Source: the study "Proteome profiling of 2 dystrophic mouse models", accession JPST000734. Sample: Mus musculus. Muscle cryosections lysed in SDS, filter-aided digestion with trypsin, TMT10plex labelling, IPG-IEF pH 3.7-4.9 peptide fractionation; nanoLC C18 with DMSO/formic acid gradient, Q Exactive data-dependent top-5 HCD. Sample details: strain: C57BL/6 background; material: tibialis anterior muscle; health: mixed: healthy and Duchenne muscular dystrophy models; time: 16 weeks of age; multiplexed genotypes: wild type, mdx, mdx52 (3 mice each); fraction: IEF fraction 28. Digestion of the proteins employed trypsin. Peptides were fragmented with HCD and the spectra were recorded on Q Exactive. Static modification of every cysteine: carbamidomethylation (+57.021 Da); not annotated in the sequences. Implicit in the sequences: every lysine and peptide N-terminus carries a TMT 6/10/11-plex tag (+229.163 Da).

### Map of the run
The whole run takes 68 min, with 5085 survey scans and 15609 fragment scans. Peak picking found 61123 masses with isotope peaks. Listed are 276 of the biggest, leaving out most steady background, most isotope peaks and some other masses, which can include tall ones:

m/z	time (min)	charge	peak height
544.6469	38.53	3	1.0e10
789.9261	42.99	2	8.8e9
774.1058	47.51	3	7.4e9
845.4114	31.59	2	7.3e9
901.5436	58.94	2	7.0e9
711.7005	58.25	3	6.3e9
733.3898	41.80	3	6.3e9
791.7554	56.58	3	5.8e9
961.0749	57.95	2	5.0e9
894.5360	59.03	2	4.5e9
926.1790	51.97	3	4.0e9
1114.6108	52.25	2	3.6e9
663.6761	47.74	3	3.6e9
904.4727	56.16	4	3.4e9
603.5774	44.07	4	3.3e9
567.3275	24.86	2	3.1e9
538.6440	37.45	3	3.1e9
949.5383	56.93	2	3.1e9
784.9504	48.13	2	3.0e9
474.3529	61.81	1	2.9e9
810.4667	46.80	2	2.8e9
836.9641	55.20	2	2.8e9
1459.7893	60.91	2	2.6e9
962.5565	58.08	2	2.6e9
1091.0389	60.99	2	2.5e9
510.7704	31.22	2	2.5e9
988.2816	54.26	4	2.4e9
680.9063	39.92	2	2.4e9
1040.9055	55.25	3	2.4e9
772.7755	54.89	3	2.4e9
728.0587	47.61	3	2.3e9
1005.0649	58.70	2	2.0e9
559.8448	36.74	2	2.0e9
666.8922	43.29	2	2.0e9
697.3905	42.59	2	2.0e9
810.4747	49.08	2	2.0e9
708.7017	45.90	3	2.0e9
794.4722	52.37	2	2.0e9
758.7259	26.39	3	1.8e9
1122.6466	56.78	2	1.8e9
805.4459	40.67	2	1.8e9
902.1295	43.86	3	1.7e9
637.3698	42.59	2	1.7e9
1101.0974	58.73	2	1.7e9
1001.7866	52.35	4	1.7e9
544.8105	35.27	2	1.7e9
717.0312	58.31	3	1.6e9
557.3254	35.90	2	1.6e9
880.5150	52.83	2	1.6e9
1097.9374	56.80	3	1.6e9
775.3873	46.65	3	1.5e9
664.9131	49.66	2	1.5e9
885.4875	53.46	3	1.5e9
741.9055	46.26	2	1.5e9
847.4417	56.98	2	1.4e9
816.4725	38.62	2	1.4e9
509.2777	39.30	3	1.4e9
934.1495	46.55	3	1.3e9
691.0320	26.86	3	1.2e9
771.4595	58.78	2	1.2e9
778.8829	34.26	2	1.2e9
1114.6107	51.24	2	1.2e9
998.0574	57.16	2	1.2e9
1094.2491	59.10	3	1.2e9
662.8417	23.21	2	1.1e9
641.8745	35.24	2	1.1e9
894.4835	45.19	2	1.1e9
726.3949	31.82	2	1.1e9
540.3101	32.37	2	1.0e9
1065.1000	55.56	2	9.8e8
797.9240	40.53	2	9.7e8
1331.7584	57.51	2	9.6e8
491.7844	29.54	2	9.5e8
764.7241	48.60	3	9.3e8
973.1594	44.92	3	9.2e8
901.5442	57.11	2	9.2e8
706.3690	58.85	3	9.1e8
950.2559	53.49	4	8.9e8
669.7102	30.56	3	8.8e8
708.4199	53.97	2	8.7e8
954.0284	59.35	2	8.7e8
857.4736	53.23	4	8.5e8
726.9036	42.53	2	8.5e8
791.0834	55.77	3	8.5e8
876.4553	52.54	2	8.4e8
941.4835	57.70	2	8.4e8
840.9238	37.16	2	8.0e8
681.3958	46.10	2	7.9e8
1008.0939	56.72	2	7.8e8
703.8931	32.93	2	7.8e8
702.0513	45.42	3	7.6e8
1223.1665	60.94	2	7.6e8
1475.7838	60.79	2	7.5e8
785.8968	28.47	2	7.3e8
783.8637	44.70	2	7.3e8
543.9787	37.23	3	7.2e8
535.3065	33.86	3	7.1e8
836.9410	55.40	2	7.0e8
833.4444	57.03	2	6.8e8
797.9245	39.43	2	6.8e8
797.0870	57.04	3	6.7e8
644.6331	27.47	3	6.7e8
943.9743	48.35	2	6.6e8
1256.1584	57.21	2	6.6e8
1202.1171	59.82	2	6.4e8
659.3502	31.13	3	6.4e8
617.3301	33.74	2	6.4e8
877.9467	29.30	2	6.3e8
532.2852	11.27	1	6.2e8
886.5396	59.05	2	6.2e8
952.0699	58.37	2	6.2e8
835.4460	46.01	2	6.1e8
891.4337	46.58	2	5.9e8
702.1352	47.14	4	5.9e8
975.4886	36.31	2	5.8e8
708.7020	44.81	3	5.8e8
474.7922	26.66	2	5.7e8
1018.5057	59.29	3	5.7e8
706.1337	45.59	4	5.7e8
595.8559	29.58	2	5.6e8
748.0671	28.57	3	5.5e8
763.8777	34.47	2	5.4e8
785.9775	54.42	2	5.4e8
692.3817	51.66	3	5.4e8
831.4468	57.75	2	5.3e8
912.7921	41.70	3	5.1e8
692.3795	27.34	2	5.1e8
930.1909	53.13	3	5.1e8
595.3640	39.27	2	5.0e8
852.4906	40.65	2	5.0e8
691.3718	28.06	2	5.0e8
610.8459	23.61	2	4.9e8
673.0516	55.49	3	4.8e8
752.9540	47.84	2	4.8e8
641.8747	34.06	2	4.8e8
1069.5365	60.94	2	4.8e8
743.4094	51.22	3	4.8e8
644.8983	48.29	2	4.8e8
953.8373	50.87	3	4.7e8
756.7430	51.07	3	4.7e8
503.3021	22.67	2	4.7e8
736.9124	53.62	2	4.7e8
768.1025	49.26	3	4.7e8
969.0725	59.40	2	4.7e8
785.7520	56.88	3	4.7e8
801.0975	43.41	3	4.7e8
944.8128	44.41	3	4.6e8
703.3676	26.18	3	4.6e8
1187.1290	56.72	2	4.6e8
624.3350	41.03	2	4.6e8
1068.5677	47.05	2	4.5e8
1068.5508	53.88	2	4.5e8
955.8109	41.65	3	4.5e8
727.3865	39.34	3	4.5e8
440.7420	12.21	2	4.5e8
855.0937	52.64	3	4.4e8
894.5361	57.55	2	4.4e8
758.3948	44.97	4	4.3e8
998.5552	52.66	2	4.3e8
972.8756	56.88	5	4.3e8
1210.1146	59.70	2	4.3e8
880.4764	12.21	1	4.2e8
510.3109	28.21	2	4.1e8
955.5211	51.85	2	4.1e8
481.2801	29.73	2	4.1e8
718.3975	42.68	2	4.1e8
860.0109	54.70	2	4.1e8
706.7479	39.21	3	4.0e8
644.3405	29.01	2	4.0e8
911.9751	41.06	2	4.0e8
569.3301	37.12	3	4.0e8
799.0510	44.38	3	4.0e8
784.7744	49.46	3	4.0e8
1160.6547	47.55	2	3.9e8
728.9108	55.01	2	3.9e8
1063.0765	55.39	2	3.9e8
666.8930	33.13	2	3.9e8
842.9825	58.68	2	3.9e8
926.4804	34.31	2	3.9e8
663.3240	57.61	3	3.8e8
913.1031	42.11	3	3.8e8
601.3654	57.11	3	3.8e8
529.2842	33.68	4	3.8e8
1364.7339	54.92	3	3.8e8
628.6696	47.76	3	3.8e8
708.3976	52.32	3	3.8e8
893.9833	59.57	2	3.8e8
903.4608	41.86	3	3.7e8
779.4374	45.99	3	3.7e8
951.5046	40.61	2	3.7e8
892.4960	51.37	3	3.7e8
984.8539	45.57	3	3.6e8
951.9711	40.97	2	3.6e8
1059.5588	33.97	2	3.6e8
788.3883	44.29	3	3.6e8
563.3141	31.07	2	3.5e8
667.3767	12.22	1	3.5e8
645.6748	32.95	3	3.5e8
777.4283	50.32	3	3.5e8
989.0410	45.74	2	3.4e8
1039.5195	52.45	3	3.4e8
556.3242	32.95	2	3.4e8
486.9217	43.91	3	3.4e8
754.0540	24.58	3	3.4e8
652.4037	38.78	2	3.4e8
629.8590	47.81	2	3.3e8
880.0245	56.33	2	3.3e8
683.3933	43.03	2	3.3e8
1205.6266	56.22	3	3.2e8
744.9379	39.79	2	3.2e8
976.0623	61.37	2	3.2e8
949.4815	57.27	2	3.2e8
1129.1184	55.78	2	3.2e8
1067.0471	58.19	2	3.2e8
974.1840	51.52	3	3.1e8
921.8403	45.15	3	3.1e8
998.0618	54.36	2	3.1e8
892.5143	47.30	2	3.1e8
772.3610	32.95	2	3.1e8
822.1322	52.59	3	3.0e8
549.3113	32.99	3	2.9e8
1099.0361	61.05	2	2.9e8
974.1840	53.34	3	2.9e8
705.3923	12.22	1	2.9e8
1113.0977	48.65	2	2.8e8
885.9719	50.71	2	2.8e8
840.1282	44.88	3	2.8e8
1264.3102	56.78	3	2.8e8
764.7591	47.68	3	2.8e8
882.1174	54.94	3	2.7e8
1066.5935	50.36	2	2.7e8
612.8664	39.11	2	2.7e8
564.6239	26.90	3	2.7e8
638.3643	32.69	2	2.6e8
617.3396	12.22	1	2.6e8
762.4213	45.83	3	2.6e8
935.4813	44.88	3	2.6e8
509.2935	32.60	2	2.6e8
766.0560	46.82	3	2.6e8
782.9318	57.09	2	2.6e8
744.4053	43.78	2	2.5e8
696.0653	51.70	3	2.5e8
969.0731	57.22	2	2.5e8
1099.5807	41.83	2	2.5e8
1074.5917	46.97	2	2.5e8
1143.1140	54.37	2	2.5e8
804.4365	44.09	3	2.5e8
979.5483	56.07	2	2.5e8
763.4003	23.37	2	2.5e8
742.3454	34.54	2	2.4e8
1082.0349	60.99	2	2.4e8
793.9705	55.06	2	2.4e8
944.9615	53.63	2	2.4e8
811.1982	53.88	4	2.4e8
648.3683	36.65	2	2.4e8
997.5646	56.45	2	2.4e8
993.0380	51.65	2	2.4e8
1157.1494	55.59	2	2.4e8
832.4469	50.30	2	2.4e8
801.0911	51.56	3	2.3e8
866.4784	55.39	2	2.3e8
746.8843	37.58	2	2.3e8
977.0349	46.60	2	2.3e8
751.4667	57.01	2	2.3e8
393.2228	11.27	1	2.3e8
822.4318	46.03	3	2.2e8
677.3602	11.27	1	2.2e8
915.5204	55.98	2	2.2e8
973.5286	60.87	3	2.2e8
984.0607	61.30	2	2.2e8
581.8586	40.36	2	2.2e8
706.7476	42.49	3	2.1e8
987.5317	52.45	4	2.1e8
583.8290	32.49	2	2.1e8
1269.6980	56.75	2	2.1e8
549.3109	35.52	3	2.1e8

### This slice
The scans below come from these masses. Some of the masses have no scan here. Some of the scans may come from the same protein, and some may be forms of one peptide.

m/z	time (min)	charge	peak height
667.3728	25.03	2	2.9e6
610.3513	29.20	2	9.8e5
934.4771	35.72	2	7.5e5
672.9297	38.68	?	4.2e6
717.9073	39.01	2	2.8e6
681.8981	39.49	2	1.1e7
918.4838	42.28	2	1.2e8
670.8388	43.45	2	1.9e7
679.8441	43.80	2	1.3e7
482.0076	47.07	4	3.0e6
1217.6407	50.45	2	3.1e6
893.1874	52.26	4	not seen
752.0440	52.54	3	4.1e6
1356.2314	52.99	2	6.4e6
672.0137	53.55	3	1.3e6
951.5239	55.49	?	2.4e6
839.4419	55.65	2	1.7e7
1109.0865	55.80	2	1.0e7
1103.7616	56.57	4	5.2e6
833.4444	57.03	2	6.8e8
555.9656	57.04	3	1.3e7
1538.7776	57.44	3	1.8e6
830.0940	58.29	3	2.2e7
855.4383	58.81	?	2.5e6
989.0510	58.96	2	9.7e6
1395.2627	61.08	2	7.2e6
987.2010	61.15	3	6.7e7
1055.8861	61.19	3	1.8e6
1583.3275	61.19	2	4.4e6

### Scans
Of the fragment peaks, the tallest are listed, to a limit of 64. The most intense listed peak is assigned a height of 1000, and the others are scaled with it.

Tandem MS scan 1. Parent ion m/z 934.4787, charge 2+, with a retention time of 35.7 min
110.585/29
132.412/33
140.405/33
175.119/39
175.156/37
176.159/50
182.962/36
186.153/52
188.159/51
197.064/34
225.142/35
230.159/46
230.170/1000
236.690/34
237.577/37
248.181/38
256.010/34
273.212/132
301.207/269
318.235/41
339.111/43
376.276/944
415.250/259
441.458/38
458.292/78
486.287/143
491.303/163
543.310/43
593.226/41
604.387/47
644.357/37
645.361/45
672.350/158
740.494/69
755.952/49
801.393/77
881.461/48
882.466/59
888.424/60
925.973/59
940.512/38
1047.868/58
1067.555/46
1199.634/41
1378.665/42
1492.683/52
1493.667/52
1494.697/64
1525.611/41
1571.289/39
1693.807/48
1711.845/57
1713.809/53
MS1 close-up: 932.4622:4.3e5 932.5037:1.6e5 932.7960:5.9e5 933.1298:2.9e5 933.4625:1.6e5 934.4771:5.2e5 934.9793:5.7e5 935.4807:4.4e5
Annotation: 376.276 y(1) | 491.303 y(2) | 604.387 y(3) | 881.461 y(5) | 1067.555 y(7) | 301.207 b(1) | 415.250 b(2) | 486.287 b(3) | 543.310 b(4) | 672.350 b(5) | 801.393 b(6) | 888.424 b(7) | 1492.683 b(12) | 273.212 a(1) | 458.292 a(3) | 644.357 a(5) | 230.170 cleaved tag
Call: ANAGEESVM(diox)NLDK
How sure: 0.90

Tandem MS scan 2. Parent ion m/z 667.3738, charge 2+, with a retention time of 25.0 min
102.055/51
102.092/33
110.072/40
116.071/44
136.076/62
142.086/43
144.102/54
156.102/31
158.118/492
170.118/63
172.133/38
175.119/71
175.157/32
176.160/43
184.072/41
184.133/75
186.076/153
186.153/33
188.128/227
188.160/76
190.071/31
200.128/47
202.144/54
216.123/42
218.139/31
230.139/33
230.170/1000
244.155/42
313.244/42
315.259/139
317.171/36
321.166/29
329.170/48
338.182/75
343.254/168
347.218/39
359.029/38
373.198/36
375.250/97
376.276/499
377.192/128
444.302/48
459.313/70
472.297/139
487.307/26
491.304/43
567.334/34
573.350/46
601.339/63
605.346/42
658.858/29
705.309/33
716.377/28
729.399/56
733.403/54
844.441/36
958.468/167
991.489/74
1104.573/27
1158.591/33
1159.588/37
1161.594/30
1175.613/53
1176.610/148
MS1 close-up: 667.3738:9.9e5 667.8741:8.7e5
Annotation: 376.276 y(1) | 491.304 y(2) | 605.346 y(3) | 733.403 y(4) | 991.489 y(6) | 343.254 b(1) | 472.297 b(2) | 601.339 b(3) | 729.399 b(4) | 958.468 b(6) | 716.377 y(4)-NH3 | 844.441 y(5)-H2O | 315.259 a(1) | 444.302 a(2) | 573.350 a(3) | 658.858 precursor-NH3++ | 102.055 immonium E | 230.170 cleaved tag
Call: IEEQNDK
How sure: 0.99

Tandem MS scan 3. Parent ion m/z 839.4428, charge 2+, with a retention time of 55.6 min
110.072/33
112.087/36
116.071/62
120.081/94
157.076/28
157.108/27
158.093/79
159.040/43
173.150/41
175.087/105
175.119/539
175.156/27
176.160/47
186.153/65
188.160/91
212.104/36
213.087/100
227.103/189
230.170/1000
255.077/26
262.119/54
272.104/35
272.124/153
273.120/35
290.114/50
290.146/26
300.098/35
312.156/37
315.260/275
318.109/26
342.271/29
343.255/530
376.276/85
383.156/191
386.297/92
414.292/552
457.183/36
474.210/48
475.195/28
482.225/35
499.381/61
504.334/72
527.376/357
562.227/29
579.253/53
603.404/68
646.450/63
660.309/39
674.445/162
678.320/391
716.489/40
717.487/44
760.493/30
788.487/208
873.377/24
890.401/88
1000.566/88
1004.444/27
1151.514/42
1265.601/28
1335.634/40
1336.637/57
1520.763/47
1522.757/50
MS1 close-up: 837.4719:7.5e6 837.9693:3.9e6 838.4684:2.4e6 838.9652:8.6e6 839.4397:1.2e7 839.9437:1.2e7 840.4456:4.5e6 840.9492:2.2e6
Annotation: 175.119 y(1) | 290.146 y(2) | 579.253 y(4) | 678.320 y(5) | 890.401 y(7) | 1004.444 y(8) | 1151.514 y(9) | 1335.634 y(11) | 343.255 b(1) | 414.292 b(2) | 527.376 b(3) | 674.445 b(4) | 788.487 b(5) | 1000.566 b(7) | 157.108 y(1)-H2O | 158.093 y(1)-NH3 | 273.120 y(2)-NH3 | 474.210 y(3)-H2O | 475.195 y(3)-NH3 | 562.227 y(4)-NH3 | 660.309 y(5)-H2O | 873.377 y(7)-NH3 | 315.260 a(1) | 386.297 a(2) | 499.381 a(3) | 646.450 a(4) | 760.493 a(5) | 212.104 NP internal | 213.087 PD internal | 262.119 FN internal | 272.104 SW(ox)-H2O internal | 290.114 SW(ox) internal | 312.156 PDV internal | 318.109 W(ox)D internal | 112.087 immonium R-NH3 | 120.081 immonium F | 230.170 cleaved tag | 1336.637 y(11) isotope
Call: LALFNPDVSW(ox)DR
How sure: 0.75
Other candidates: another sequence or form (0.25)

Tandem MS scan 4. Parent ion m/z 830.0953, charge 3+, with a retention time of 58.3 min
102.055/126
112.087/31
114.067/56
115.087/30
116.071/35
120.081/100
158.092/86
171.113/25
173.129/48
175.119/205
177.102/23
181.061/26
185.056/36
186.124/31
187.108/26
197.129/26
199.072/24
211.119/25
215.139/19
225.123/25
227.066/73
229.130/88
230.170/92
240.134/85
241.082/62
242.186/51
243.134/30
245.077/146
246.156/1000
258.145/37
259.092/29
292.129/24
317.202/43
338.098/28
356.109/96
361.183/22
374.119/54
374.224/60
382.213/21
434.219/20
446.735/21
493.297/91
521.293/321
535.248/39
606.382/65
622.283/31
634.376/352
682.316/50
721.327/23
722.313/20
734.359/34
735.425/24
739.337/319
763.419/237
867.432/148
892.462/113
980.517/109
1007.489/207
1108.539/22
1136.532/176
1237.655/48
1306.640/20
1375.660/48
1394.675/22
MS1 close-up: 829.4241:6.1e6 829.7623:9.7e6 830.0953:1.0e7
Annotation: 317.202 b(1) | 374.224 b(2) | 521.293 b(3) | 634.376 b(4) | 763.419 b(5) | 892.462 b(6) | 1007.489 b(7) | 1136.532 b(8) | 1306.640 b(10) | 1375.660 b(11)-H2O | 493.297 a(3) | 606.382 a(4) | 735.425 a(5) | 1108.539 a(8) | 240.134 LGS-H2O internal | 258.145 LGS internal | 292.129 GFS internal | 356.109 EED-H2O internal | 374.119 EED internal | 102.055 immonium E | 120.081 immonium F | 230.170 cleaved tag
Call: SGFIEEDELGSILKGFSSD
How sure: 0.90

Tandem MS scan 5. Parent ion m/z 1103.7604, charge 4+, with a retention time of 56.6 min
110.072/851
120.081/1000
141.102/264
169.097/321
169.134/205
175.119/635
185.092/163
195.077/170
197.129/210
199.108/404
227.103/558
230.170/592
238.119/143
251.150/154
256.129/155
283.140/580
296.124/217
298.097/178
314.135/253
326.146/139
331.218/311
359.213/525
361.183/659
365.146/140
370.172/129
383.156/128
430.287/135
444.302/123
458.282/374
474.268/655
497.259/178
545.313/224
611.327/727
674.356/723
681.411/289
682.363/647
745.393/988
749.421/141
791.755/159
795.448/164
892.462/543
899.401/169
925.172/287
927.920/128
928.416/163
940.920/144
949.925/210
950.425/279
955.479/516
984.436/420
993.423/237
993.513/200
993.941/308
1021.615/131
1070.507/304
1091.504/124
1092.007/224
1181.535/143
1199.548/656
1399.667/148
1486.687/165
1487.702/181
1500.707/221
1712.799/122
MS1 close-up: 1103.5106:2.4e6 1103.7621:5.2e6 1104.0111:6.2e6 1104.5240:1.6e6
Annotation: 175.119 y(1) | 361.183 y(3) | 474.268 y(4) | 611.327 y(5) | 682.363 y(6) | 795.448 y(7) | 955.479 y(8) | 1070.507 y(9) | 1199.548 y(10) | 1399.667 y(12) | 1486.687 y(13) | 1712.799 y(15) | 359.213 b(1) | 458.282 b(2) | 545.313 b(3) | 674.356 b(4) | 745.393 b(5) | 892.462 b(6) | 993.513 b(7) | 1500.707 b(12) | 899.401 b(14)++ | 949.925 b(15)++ | 1091.504 b(18)++ | 1181.535 y(10)-H2O | 940.920 b(15)-H2O++ | 984.436 b(16)-H2O++ | 331.218 a(1) | 430.287 a(2) | 141.102 PA-CO internal | 169.097 PA internal | 169.134 PV-CO internal | 185.092 SP internal | 197.129 PV internal | 199.108 PE-CO internal | 227.103 PE internal | 238.119 SPA-H2O internal | 251.150 HL internal | 256.129 SPA internal | 283.140 PAN internal | 296.124 PES-H2O internal | 298.097 CH internal | 314.135 PES internal | 326.146 HTS internal | 370.172 SPAN internal | 110.072 immonium H | 120.081 immonium F | 230.170 cleaved tag | 950.425 b(15)++ isotope | 1092.007 b(18)++ isotope | 1487.702 y(13) isotope
Call: EVSEAFTSTGFDCHTSPVFSPANPESSIEDCLAHLGER as its M+2 isotope
How sure: 0.95

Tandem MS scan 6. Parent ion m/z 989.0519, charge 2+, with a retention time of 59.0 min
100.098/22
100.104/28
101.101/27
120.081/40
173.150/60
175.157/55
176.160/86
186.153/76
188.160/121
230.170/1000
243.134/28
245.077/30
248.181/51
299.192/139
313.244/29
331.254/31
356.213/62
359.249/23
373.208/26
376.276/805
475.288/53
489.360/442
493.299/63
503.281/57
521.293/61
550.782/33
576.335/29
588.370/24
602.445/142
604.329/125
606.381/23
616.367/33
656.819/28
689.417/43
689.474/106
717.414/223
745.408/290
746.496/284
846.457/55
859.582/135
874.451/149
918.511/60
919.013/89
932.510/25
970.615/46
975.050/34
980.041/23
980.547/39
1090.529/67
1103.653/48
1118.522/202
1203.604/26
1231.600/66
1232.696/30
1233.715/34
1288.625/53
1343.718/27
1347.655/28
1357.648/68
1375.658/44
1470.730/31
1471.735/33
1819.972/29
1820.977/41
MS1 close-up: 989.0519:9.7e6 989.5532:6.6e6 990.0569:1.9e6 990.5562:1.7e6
Annotation: 376.276 y(1) | 489.360 y(2) | 602.445 y(3) | 689.474 y(4) | 746.496 y(5) | 859.582 y(6) | 1103.653 y(8) | 1232.696 y(9) | 299.192 b(1) | 356.213 b(2) | 503.281 b(3) | 616.367 b(4) | 745.408 b(5) | 874.451 b(6) | 1118.522 b(8) | 1231.600 b(9) | 1288.625 b(10) | 1375.658 b(11) | 359.249 y(1)-NH3 | 970.615 y(7)-H2O | 1343.718 y(10)-H2O | 1357.648 b(11)-H2O | 1470.730 b(12)-H2O | 475.288 a(3) | 588.370 a(4) | 717.414 a(5) | 846.457 a(6) | 1090.529 a(8) | 1203.604 a(9) | 1347.655 a(11) | 980.041 precursor-H2O++ | 243.134 IE internal | 245.077 ED internal | 120.081 immonium F | 230.170 cleaved tag | 980.547 precursor-H2O++ isotope | 1471.735 b(12)-H2O isotope
Call: S(-h2o)GFIEEDELGSILK
How sure: 0.90

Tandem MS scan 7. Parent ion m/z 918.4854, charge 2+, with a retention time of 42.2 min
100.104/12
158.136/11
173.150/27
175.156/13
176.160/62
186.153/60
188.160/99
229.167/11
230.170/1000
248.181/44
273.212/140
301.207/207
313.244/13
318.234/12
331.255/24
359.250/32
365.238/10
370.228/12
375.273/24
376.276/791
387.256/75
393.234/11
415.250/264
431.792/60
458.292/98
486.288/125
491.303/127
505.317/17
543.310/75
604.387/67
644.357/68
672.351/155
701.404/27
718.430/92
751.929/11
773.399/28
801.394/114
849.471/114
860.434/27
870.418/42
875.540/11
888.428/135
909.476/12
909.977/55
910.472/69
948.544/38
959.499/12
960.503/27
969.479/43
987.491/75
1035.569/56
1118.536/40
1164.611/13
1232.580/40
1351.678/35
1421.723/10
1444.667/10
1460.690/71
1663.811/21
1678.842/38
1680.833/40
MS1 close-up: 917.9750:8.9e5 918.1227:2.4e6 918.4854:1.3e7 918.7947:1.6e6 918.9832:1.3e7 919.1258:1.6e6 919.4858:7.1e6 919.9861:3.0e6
Compared with scan 1, this peptide measures about 31.99 Da lighter. Shared peaks include that scan's b(3), b(4), b(5), b(6), b(7), y(1), y(2) and y(3). Shifted by that mass: that scan's b(12) to 1460.690, y(5) to 849.471, y(7) to 1035.569.
Annotation: 376.276 y(1) | 491.303 y(2) | 604.387 y(3) | 718.430 y(4) | 849.471 y(5) | 948.544 y(6) | 1035.569 y(7) | 1164.611 y(8) | 1421.723 y(11) | 301.207 b(1) | 415.250 b(2) | 486.288 b(3) | 543.310 b(4) | 672.351 b(5) | 801.394 b(6) | 888.428 b(7) | 987.491 b(8) | 1118.536 b(9) | 1232.580 b(10) | 1460.690 b(12) | 359.250 y(1)-NH3 | 701.404 y(4)-NH3 | 870.418 b(7)-H2O | 969.479 b(8)-H2O | 273.212 a(1) | 387.256 a(2) | 458.292 a(3) | 644.357 a(5) | 773.399 a(6) | 860.434 a(7) | 959.499 a(8) | 909.476 precursor-H2O++ | 909.977 precursor-NH3++ | 230.170 cleaved tag | 910.472 precursor-NH3++ isotope
Call: ANAGEESVMNLDK
How sure: 0.99

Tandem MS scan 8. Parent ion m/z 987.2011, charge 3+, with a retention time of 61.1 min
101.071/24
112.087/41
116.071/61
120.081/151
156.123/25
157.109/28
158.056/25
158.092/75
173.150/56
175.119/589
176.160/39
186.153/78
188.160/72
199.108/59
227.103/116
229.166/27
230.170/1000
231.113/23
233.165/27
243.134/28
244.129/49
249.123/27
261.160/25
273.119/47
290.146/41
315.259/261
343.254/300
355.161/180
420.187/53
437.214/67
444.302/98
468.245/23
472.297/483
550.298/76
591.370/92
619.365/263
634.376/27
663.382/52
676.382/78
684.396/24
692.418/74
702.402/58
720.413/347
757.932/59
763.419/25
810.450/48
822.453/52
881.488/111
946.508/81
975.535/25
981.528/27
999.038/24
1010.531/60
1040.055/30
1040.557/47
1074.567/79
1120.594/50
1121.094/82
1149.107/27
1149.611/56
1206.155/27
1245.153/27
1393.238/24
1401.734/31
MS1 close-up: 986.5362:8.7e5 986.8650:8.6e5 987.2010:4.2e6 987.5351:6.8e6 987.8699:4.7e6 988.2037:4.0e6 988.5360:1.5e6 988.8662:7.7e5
Annotation: 175.119 y(1) | 290.146 y(2) | 437.214 y(3) | 550.298 y(4) | 663.382 y(5) | 810.450 y(6) | 881.488 y(7) | 1010.531 y(8) | 684.396 y(9)++ | 757.932 y(10)++ | 822.453 y(11)++ | 1120.594 y(16)++ | 343.254 b(1) | 472.297 b(2) | 619.365 b(3) | 720.413 b(4) | 946.508 b(6) | 1074.567 b(7) | 975.535 b(12)++ | 1040.055 b(13)++ | 1149.107 b(15)++ | 1393.238 b(19)++ | 157.109 y(1)-H2O | 158.092 y(1)-NH3 | 273.119 y(2)-NH3 | 420.187 y(3)-NH3 | 999.038 y(14)-NH3++ | 702.402 b(4)-H2O | 315.259 a(1) | 444.302 a(2) | 591.370 a(3) | 692.418 a(4) | 981.528 precursor-NH3+++ | 199.108 TP internal | 227.103 PE internal | 231.113 FT-H2O internal | 233.165 FL-CO internal | 243.134 IE internal | 249.123 FT internal | 261.160 FL internal | 355.161 PEQ internal | 468.245 PEQI internal | 634.376 EFK internal | 763.419 EEFK internal | 101.071 immonium Q | 112.087 immonium R-NH3 | 120.081 immonium F | 230.170 cleaved tag | 1040.557 b(13)++ isotope | 1121.094 y(16)++ isotope | 1149.611 b(15)++ isotope
Call: IEFTPEQIEEFKEAFLLFDR
How sure: 0.99

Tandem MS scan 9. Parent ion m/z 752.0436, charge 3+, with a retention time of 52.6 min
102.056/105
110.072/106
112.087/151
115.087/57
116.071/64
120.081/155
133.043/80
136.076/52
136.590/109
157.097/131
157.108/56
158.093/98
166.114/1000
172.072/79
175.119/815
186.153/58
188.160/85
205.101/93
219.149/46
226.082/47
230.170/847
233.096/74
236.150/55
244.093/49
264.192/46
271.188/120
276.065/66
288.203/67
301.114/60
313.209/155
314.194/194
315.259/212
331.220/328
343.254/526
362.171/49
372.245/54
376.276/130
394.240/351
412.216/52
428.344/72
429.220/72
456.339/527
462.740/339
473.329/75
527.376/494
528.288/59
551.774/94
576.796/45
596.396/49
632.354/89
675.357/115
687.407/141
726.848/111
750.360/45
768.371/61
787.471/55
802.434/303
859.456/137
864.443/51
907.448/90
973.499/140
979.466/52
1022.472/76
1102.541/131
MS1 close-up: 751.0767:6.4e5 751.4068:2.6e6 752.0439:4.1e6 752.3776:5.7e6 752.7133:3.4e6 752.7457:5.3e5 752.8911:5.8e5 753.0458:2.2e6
Annotation: 175.119 y(1) | 331.220 y(2) | 166.114 y(2)++ | 412.216 y(6)++ | 462.740 y(7)++ | 576.796 y(9)++ | 726.848 y(12)++ | 343.254 b(1) | 456.339 b(2) | 527.376 b(3) | 687.407 b(4) | 802.434 b(5) | 859.456 b(6) | 973.499 b(7) | 1102.541 b(8) | 157.108 y(1)-H2O | 158.093 y(1)-NH3 | 313.209 y(2)-H2O | 314.194 y(2)-NH3 | 429.220 y(3)-NH3 | 528.288 y(4)-NH3 | 675.357 y(5)-NH3 | 907.448 y(7)-NH3 | 1022.472 y(8)-NH3 | 315.259 a(1) | 428.344 a(2) | 172.072 GN internal | 205.101 TM-CO internal | 226.082 NE-H2O internal | 233.096 TM internal | 244.093 NE internal | 276.065 CD internal | 301.114 GNE internal | 362.171 FVD internal | 102.056 immonium E | 112.087 immonium R-NH3 | 120.081 immonium F | 133.043 immonium C(cam) | 230.170 cleaved tag
Call: LLACDGNEIDTMFVDRR
How sure: 0.99

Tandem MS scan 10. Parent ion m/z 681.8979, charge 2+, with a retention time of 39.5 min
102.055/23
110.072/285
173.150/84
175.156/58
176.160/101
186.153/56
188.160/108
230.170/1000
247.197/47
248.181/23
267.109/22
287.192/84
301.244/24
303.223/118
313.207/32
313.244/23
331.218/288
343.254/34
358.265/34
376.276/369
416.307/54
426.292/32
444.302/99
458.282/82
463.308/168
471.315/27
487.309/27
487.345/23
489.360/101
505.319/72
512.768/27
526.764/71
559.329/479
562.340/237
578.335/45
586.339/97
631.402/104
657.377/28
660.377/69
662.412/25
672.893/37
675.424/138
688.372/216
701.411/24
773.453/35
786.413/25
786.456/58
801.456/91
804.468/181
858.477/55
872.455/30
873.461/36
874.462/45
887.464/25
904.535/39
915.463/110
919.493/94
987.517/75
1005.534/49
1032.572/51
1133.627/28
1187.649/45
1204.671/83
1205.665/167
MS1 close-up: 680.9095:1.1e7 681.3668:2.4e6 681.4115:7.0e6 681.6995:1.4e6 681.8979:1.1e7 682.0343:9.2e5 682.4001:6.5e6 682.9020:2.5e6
Annotation: 376.276 y(1) | 505.319 y(2) | 562.340 y(3) | 675.424 y(4) | 804.468 y(5) | 1032.572 y(7) | 331.218 b(1) | 559.329 b(3) | 688.372 b(4) | 801.456 b(5) | 858.477 b(6) | 987.517 b(7) | 358.265 y(1)-H2O | 487.309 y(2)-H2O | 786.456 y(5)-H2O | 303.223 a(1) | 660.377 a(4) | 672.893 precursor-H2O++ | 102.055 immonium E | 230.170 cleaved tag
Call: TVEEIGEK
How sure: 0.50
Other candidates: TVEIEGEK (0.20); another sequence or form (0.30)

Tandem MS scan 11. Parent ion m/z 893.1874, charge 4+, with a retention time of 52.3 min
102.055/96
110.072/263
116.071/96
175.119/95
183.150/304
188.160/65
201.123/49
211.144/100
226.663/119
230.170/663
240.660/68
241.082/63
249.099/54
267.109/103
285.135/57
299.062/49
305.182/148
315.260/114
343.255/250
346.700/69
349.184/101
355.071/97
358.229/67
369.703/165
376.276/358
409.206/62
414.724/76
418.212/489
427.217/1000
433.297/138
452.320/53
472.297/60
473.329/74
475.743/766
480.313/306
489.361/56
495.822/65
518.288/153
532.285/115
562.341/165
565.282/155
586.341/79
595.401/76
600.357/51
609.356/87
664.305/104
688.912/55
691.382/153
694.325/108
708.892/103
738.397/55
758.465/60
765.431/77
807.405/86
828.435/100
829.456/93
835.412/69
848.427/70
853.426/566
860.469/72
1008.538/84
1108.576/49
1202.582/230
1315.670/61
Annotation: 175.119 y(1) | 349.184 y(3) | 664.305 y(5) | 848.427 y(7) | 1202.582 y(10) | 1315.670 y(11) | 343.255 b(1) | 480.313 b(2) | 240.660 b(2)++ | 609.356 b(3) | 305.182 b(3)++ | 738.397 b(4) | 369.703 b(4)++ | 853.426 b(5) | 427.217 b(5)++ | 475.743 b(6)++ | 532.285 b(7)++ | 835.412 b(5)-H2O | 418.212 b(5)-H2O++ | 315.260 a(1) | 452.320 a(2) | 183.150 PI-CO internal | 201.123 LS internal | 211.144 PI internal | 249.099 HE-H2O internal | 267.109 HE internal | 285.135 HF internal | 102.055 immonium E | 110.072 immonium H | 230.170 cleaved tag
Call: LHEEDPILSSASDGTGEHFLPQEAIWESSR as its M+3 isotope
How sure: 0.90

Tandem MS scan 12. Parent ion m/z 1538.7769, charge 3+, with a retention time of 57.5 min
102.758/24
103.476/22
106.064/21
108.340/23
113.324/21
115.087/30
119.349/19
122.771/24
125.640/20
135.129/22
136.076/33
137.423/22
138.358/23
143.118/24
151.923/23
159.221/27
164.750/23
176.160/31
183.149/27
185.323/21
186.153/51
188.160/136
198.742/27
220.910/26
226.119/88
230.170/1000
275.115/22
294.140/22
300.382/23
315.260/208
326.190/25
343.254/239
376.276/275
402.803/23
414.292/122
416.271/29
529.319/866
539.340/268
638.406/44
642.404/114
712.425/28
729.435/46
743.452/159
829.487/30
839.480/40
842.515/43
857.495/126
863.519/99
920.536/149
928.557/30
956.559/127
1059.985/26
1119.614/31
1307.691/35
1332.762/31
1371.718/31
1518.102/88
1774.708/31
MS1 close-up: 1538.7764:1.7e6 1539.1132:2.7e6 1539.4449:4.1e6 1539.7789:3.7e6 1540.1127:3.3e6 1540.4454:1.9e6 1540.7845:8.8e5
Annotation: 376.276 y(1) | 539.340 y(2) | 638.406 y(3) | 863.519 y(5) | 920.536 y(6) | 343.254 b(1) | 414.292 b(2) | 529.319 b(3) | 642.404 b(4) | 729.435 b(5) | 857.495 b(6) | 956.559 b(7) | 1119.614 b(8) | 839.480 b(6)-H2O | 315.260 a(1) | 226.119 PQ internal | 136.076 immonium Y | 230.170 cleaved tag
Call: IADISQVYTQNAEM(ox)RPLGCCMILIGIDEEQGPQVYK
How sure: 0.45
Other candidates: IADISQVYTQNAEMRPLGCCM(ox)ILIGIDEEQGPQVYK (0.45)

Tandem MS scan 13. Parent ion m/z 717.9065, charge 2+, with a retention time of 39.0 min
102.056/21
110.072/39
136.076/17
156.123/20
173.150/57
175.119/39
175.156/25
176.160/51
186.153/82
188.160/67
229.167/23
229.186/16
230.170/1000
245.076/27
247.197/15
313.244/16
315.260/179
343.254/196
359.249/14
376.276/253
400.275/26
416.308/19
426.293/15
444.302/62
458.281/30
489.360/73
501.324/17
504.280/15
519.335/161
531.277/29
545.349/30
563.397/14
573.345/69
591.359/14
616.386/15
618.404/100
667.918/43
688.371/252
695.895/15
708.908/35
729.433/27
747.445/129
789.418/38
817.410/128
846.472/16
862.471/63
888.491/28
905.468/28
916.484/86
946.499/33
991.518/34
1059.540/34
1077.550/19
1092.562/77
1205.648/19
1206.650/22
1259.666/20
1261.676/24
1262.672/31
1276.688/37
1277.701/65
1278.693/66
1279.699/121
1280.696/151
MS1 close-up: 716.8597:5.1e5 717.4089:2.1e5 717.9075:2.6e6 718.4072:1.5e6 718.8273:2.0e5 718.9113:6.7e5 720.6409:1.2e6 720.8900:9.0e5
Annotation: 376.276 y(1) | 519.335 y(2) | 618.404 y(3) | 747.445 y(4) | 862.471 y(5) | 991.518 y(6) | 1092.562 y(7) | 343.254 b(1) | 444.302 b(2) | 573.345 b(3) | 688.371 b(4) | 817.410 b(5) | 916.484 b(6) | 1059.540 b(7) | 359.249 y(1)-NH3 | 501.324 y(2)-H2O | 729.433 y(4)-H2O | 426.293 b(2)-H2O | 315.260 a(1) | 416.308 a(2) | 545.349 a(3) | 789.418 a(5) | 888.491 a(6) | 708.908 precursor-H2O++ | 245.076 ED internal | 102.056 immonium E | 230.170 cleaved tag
Call: LTEDEVE(me)K
How sure: 0.90

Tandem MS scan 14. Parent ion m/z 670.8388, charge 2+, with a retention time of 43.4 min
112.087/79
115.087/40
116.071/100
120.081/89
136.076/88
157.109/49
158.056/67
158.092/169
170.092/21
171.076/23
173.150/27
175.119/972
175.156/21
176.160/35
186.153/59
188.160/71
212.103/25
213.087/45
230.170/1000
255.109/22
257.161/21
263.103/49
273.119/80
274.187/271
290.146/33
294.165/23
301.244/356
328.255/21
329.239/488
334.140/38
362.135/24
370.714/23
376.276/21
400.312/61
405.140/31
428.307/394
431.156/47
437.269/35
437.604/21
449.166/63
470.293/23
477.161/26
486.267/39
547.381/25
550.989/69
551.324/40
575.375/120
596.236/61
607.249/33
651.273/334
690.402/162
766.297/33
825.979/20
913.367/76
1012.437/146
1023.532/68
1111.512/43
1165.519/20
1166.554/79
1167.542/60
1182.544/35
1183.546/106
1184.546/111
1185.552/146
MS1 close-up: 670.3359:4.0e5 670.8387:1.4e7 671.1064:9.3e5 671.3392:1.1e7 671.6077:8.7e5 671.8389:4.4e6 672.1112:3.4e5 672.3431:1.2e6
Annotation: 175.119 y(1) | 290.146 y(2) | 651.273 y(5) | 766.297 y(6) | 913.367 y(7) | 1012.437 y(8) | 329.239 b(1) | 428.307 b(2) | 575.375 b(3) | 690.402 b(4) | 1166.554 b(8) | 157.109 y(1)-H2O | 158.092 y(1)-NH3 | 273.119 y(2)-NH3 | 301.244 a(1) | 400.312 a(2) | 547.381 a(3) | 263.103 FD internal | 362.135 D(-h2o)TY internal | 477.161 DD(-h2o)TY internal | 112.087 immonium R-NH3 | 120.081 immonium F | 136.076 immonium Y | 230.170 cleaved tag
Call: VVFDD(-h2o)TYDR
How sure: 0.75
Other candidates: VVFDDT(-h2o)YDR (0.10); another sequence or form (0.15)

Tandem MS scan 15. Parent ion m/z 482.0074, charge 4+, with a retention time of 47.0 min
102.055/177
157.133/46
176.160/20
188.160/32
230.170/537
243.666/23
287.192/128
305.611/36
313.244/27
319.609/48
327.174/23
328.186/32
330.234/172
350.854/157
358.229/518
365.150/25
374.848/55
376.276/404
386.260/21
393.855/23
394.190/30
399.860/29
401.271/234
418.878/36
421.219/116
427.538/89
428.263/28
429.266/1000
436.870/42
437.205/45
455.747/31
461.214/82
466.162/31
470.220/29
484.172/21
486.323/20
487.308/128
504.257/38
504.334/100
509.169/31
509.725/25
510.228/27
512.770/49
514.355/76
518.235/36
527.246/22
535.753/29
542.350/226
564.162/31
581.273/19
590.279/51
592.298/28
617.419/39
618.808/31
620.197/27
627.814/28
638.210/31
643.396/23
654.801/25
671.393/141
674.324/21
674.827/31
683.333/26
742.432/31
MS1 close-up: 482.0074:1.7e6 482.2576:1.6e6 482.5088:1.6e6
Annotation: 376.276 y(1) | 504.334 y(2) | 617.419 y(3) | 535.753 y(7)++ | 592.298 y(8)++ | 627.814 y(9)++ | 287.192 b(1) | 358.229 b(2) | 429.266 b(3) | 542.350 b(4) | 671.393 b(5) | 742.432 b(6) | 486.323 y(2)-H2O | 487.308 y(2)-NH3 | 470.220 y(6)-NH3++ | 618.808 y(9)-H2O++ | 683.333 y(10)-H2O++ | 330.234 a(2) | 401.271 a(3) | 514.355 a(4) | 643.396 a(5) | 102.055 immonium E | 230.170 cleaved tag
Call: GAAIEALNDGELQK + a calcium ion in place of two protons (+37.947 Da) (site open)
How sure: 0.90

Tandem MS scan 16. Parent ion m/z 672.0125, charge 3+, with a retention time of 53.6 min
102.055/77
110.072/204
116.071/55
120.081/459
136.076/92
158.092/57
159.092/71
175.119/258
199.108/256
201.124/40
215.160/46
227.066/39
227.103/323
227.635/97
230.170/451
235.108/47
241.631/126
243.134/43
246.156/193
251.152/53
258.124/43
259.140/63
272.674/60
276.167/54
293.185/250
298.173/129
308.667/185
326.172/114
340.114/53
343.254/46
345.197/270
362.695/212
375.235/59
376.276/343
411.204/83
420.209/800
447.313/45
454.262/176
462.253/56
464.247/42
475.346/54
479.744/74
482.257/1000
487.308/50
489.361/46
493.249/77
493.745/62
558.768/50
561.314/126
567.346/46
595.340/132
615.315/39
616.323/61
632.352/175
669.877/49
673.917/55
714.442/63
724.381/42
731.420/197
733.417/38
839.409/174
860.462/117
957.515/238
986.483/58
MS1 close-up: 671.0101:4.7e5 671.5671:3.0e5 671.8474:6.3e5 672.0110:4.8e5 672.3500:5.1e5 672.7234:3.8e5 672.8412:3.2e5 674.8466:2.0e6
Annotation: 175.119 y(1) | 276.167 y(2) | 375.235 y(3) | 561.314 y(4) | 632.352 y(5) | 731.420 y(6) | 860.462 y(7) | 957.515 y(8) | 345.197 b(1) | 482.257 b(2) | 241.631 b(2)++ | 595.340 b(3) | 298.173 b(3)++ | 724.381 b(4) | 362.695 b(4)++ | 839.409 b(5) | 420.209 b(5)++ | 986.483 b(6) | 493.745 b(6)++ | 158.092 y(1)-NH3 | 259.140 y(2)-NH3 | 464.247 b(2)-H2O | 411.204 b(5)-H2O++ | 454.262 a(2) | 567.346 a(3) | 199.108 PE-CO internal | 201.124 VT internal | 227.103 PE internal | 243.134 IE internal | 251.152 HI internal | 258.124 AW internal | 326.172 PEV internal | 102.055 immonium E | 110.072 immonium H | 120.081 immonium F | 159.092 immonium W | 230.170 cleaved tag
Call: N(deam)HIEDFAPEVAWVTR
How sure: 0.99

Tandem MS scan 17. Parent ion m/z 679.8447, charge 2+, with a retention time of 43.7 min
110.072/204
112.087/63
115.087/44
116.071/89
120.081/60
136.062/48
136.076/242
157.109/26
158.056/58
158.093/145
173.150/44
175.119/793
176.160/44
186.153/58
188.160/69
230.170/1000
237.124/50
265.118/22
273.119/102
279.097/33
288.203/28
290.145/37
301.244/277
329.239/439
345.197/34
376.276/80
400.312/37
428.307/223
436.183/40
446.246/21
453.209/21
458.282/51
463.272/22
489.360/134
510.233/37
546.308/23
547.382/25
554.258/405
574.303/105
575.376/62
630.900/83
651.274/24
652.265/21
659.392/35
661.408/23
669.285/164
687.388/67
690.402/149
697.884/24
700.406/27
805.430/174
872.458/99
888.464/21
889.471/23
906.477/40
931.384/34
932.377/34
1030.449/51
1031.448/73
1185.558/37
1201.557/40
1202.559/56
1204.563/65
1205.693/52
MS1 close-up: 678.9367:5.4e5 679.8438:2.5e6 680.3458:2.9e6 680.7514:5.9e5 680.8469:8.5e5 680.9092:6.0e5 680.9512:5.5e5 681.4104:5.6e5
Annotation: 175.119 y(1) | 290.145 y(2) | 453.209 y(3) | 554.258 y(4) | 669.285 y(5) | 931.384 y(7) | 1030.449 y(8) | 329.239 b(1) | 428.307 b(2) | 575.376 b(3) | 690.402 b(4) | 805.430 b(5) | 906.477 b(6) | 157.109 y(1)-H2O | 158.093 y(1)-NH3 | 273.119 y(2)-NH3 | 436.183 y(3)-NH3 | 651.274 y(5)-H2O | 888.464 b(6)-H2O | 301.244 a(1) | 400.312 a(2) | 547.382 a(3) | 237.124 TY-CO internal | 265.118 TY internal | 279.097 YD internal | 112.087 immonium R-NH3 | 120.081 immonium F | 136.076 immonium Y | 230.170 cleaved tag | 889.471 b(6)-H2O isotope
Call: VVFDDTYDR
How sure: 0.99

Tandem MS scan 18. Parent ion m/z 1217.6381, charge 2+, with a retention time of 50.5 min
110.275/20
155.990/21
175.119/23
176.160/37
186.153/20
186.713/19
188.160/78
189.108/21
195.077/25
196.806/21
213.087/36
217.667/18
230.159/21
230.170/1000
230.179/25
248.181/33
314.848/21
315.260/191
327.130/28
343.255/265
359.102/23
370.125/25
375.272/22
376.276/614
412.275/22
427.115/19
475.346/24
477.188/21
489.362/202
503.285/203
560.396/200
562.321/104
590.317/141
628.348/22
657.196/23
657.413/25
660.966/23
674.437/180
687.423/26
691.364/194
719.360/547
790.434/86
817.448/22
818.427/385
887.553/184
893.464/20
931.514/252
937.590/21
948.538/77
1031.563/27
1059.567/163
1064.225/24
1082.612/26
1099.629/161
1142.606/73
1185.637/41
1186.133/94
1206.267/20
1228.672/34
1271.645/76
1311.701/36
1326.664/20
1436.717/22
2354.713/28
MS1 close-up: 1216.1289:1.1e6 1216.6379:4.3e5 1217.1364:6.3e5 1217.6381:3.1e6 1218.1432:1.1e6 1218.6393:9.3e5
Annotation: 376.276 y(1) | 489.362 y(2) | 560.396 y(3) | 674.437 y(4) | 887.553 y(6) | 1099.629 y(8) | 1228.672 y(9) | 343.255 b(1) | 503.285 b(2) | 590.317 b(3) | 719.360 b(4) | 818.427 b(5) | 931.514 b(6) | 1059.567 b(7) | 657.413 y(4)-NH3 | 1082.612 y(8)-NH3 | 1142.606 b(8)-CH4SO | 1271.645 b(9)-CH4SO | 315.260 a(1) | 562.321 a(3) | 691.364 a(4) | 790.434 a(5) | 1185.637 precursor-CH4SO++ | 213.087 PD internal | 327.130 PDN internal | 230.170 cleaved tag | 1186.133 precursor-CH4SO++ isotope
Call: ICSEVLQM(ox)EPDNVNALK
How sure: 0.99

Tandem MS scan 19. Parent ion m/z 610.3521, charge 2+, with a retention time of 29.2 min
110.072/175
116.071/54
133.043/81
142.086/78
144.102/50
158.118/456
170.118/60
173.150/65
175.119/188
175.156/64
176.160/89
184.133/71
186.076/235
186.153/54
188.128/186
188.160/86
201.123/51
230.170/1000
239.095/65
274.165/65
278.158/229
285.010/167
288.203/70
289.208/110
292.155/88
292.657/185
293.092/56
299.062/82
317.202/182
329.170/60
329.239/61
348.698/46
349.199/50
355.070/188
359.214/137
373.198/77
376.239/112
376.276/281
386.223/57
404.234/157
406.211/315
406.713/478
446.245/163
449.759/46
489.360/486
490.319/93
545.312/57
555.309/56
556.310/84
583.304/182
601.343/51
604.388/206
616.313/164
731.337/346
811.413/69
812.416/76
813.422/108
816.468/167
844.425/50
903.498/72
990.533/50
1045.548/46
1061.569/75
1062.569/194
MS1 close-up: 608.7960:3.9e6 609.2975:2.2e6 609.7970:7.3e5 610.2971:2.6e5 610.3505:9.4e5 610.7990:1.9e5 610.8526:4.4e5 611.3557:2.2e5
Annotation: 376.276 y(1) | 489.360 y(2) | 604.388 y(3) | 816.468 y(5) | 903.498 y(6) | 317.202 b(1) | 404.234 b(2) | 616.313 b(4) | 731.337 b(5) | 844.425 b(6) | 386.223 b(2)-H2O | 289.208 a(1) | 376.239 a(2) | 601.343 precursor-H2O++ | 230.170 cleaved tag
Call: SSPDDLK
How sure: 0.98

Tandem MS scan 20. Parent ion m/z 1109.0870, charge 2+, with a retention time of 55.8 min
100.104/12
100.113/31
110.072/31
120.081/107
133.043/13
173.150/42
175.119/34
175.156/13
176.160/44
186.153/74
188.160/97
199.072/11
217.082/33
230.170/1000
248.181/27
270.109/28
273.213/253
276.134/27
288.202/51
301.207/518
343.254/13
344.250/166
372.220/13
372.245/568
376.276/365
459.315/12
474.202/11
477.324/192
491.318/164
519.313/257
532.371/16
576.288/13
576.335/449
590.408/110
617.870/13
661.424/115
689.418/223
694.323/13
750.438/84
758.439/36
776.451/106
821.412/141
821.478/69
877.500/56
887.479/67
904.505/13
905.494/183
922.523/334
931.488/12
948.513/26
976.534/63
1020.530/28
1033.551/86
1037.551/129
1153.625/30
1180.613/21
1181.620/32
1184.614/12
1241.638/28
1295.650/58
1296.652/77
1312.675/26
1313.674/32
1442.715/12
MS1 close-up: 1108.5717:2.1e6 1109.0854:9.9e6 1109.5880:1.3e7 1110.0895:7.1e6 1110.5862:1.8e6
Annotation: 376.276 y(1) | 477.324 y(2) | 590.408 y(3) | 750.438 y(4) | 821.478 y(5) | 922.523 y(6) | 1037.551 y(7) | 1184.614 y(8) | 1241.638 y(9) | 1312.675 y(10) | 301.207 b(1) | 372.245 b(2) | 519.313 b(3) | 576.335 b(4) | 689.418 b(5) | 776.451 b(6) | 905.494 b(7) | 976.534 b(8) | 1033.551 b(9) | 1180.613 b(10) | 1295.650 b(11) | 459.315 y(2)-H2O | 904.505 y(6)-H2O | 1020.530 y(7)-NH3 | 758.439 b(6)-H2O | 887.479 b(7)-H2O | 273.213 a(1) | 344.250 a(2) | 491.318 a(3) | 661.424 a(5) | 877.500 a(7) | 199.072 SE-H2O internal | 217.082 SE internal | 276.134 AFG internal | 120.081 immonium F | 133.043 immonium C(cam) | 230.170 cleaved tag | 1296.652 b(11) isotope | 1313.674 y(10) isotope
Call: AAFGLSEAGFN(deam)TACLTK
How sure: 0.99

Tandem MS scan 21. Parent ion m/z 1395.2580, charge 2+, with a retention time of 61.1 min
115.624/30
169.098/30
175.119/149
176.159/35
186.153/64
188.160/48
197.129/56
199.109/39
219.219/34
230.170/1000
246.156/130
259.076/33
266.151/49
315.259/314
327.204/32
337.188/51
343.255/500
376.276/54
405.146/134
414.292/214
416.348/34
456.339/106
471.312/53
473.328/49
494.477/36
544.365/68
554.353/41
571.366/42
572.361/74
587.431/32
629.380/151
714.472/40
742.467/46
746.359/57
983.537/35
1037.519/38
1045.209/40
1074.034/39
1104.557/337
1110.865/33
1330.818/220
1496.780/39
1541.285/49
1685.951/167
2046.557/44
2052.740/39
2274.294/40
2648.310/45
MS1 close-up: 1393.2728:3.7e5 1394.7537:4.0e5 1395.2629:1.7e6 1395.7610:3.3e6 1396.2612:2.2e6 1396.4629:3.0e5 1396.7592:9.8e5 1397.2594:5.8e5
Annotation: 175.119 y(1) | 1330.818 y(13) | 1685.951 y(16) | 343.255 b(1) | 414.292 b(2) | 471.312 b(3) | 572.361 b(4) | 629.380 b(5) | 742.467 b(6) | 1104.557 b(9) | 554.353 b(4)-H2O | 315.259 a(1) | 544.365 a(4) | 714.472 a(6) | 169.098 PA internal | 266.151 PPA internal | 327.204 IVN internal | 337.188 PPAA internal | 230.170 cleaved tag
Call: LAGTGLCSDPEEPGPPAAIIVNLLR
How sure: 0.90

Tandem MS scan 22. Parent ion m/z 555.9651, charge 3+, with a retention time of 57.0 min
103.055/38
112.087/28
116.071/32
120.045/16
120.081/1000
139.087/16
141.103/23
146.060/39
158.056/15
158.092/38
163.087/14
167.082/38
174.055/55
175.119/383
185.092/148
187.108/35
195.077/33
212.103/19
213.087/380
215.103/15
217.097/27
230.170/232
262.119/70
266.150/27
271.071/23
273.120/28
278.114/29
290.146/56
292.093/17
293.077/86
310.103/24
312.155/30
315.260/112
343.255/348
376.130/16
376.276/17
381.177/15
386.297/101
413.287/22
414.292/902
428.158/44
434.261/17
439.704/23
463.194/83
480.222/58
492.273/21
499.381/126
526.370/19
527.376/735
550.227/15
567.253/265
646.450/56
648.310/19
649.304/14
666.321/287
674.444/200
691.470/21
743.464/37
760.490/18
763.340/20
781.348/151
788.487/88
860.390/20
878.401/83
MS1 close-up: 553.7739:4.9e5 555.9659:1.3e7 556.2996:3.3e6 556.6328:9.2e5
Annotation: 175.119 y(1) | 290.146 y(2) | 480.222 y(3) | 567.253 y(4) | 666.321 y(5) | 781.348 y(6) | 878.401 y(7) | 439.704 y(7)++ | 343.255 b(1) | 414.292 b(2) | 527.376 b(3) | 674.444 b(4) | 788.487 b(5) | 158.092 y(1)-NH3 | 273.120 y(2)-NH3 | 463.194 y(3)-NH3 | 550.227 y(4)-NH3 | 648.310 y(5)-H2O | 763.340 y(6)-H2O | 860.390 y(7)-H2O | 315.260 a(1) | 386.297 a(2) | 499.381 a(3) | 646.450 a(4) | 760.490 a(5) | 185.092 PD-CO internal | 187.108 VS internal | 212.103 NP internal | 213.087 PD internal | 215.103 DV internal | 262.119 FN internal | 278.114 SW(kyn) internal | 312.155 PDV internal | 112.087 immonium R-NH3 | 120.081 immonium F | 230.170 cleaved tag
Call: LALFNPDVSW(kyn)DR
How sure: 0.90

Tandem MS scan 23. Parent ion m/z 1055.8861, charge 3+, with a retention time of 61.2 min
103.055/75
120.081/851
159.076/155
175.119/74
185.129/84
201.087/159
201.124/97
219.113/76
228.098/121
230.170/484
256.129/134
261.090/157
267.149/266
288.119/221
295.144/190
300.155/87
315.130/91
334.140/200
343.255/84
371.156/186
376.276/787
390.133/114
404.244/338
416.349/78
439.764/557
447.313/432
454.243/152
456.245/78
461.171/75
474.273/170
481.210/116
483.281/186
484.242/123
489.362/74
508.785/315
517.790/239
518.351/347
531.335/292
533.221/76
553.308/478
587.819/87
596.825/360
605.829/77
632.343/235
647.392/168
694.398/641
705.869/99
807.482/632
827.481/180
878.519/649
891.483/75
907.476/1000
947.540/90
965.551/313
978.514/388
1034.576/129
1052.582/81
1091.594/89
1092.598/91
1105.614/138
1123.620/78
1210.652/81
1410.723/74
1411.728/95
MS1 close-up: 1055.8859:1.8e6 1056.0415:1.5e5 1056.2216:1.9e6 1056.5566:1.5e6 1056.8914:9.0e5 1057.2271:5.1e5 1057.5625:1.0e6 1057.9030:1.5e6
Annotation: 376.276 y(1) | 447.313 y(2) | 518.351 y(3) | 647.392 y(4) | 907.476 y(6) | 454.243 y(6)++ | 978.514 y(7) | 1091.594 y(8) | 531.335 b(3) | 694.398 b(4) | 807.482 b(5) | 878.519 b(6) | 965.551 b(7) | 1052.582 b(8) | 1123.620 b(9) | 1210.652 b(10) | 1410.723 b(12) | 947.540 b(7)-H2O | 1034.576 b(8)-H2O | 1105.614 b(9)-H2O | 159.076 AS internal | 185.129 LA internal | 201.087 AE internal | 201.124 SL internal | 219.113 FA internal | 261.090 PM(diox) internal | 267.149 FF-CO internal | 288.119 SAE internal | 295.144 FF internal | 300.155 ADI internal | 334.140 FAD internal | 390.133 PM(diox)E internal | 461.171 APM(diox)E internal | 481.210 FFAD internal | 120.081 immonium F | 230.170 cleaved tag | 1092.598 y(8) isotope | 1411.728 b(12) isotope
Call: TSLYLASSASAEFFADIALAPM(diox)EAAK
How sure: 0.90

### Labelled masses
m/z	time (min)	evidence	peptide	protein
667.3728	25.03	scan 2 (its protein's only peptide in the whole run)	IEEQNDK	Fkbp15 (rests on one peptide)
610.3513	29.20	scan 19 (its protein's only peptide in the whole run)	SSPDDLK	Scara5 (rests on one peptide)
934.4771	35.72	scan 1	ANAGEESVM(diox)NLDK	Sdha
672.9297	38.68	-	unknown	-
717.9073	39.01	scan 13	LTEDEVE(me)K	Myl3
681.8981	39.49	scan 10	TVEEIGEK (only a guess)	-
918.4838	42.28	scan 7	ANAGEESVMNLDK	Sdha
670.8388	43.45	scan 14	VVFDD(-h2o)TYDR (site uncertain)	Ca3
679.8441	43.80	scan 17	VVFDDTYDR	Ca3
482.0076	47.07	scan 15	GAAIEALNDGELQK with a calcium ion in place of two protons (+37.947 Da) (unlocalised)	St13
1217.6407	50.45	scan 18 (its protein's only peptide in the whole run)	ICSEVLQM(ox)EPDNVNALK	Dnajc3 (rests on one peptide)
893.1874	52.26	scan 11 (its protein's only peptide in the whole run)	LHEEDPILSSASDGTGEHFLPQEAIWESSR as its M+3 isotope	Tacc2 (rests on one peptide)
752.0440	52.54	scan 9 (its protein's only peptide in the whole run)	LLACDGNEIDTMFVDRR	Abhd16a (rests on one peptide)
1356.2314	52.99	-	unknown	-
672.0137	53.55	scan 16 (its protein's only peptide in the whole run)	N(deam)HIEDFAPEVAWVTR	Eprs1 (rests on one peptide)
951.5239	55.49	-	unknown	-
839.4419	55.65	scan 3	LALFNPDVSW(ox)DR (uncertain)	Ndufa4, if the peptide is right
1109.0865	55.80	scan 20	AAFGLSEAGFN(deam)TACLTK	Sdha
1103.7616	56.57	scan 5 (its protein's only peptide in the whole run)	EVSEAFTSTGFDCHTSPVFSPANPESSIEDCLAHLGER as its M+2 isotope	Bcl2l13 (rests on one peptide)
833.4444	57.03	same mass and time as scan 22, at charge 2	LALFNPDVSW(kyn)DR	Ndufa4
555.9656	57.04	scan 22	LALFNPDVSW(kyn)DR	Ndufa4
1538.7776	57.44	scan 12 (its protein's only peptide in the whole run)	IADISQVYTQNAEM(ox)RPLGCCMILIGIDEEQGPQVYK (site uncertain)	Psma6 (rests on one peptide)
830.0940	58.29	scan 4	SGFIEEDELGSILKGFSSD	Pvalb
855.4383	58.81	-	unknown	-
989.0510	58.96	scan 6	S(-h2o)GFIEEDELGSILK	Pvalb
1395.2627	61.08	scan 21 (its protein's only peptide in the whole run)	LAGTGLCSDPEEPGPPAAIIVNLLR	Nlrx1 (rests on one peptide)
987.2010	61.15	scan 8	IEFTPEQIEEFKEAFLLFDR	Myl3
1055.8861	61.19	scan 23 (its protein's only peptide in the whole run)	TSLYLASSASAEFFADIALAPM(diox)EAAK	Slc25a3 (rests on one peptide)
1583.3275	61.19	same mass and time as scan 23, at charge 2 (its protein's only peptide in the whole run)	TSLYLASSASAEFFADIALAPM(diox)EAAK	Slc25a3 (rests on one peptide)

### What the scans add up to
- Scans 1, 7 and 20: 2 peptides of Succinate dehydrogenase [ubiquinone] flavoprotein subunit, mitochondrial (Sdha, Q8K2B3). These scans cover residues 76-92 and 486-498 of its 664 residues.
- Scans 4 and 6: 2 peptides of Parvalbumin alpha (Pvalb, P32848). These scans cover residues 56-74 of its 110 residues.
- Scans 8 and 13: 2 peptides of Myosin light chain 3 (Myl3, P09542). These scans cover residues 53-72 and 173-180 of its 204 residues.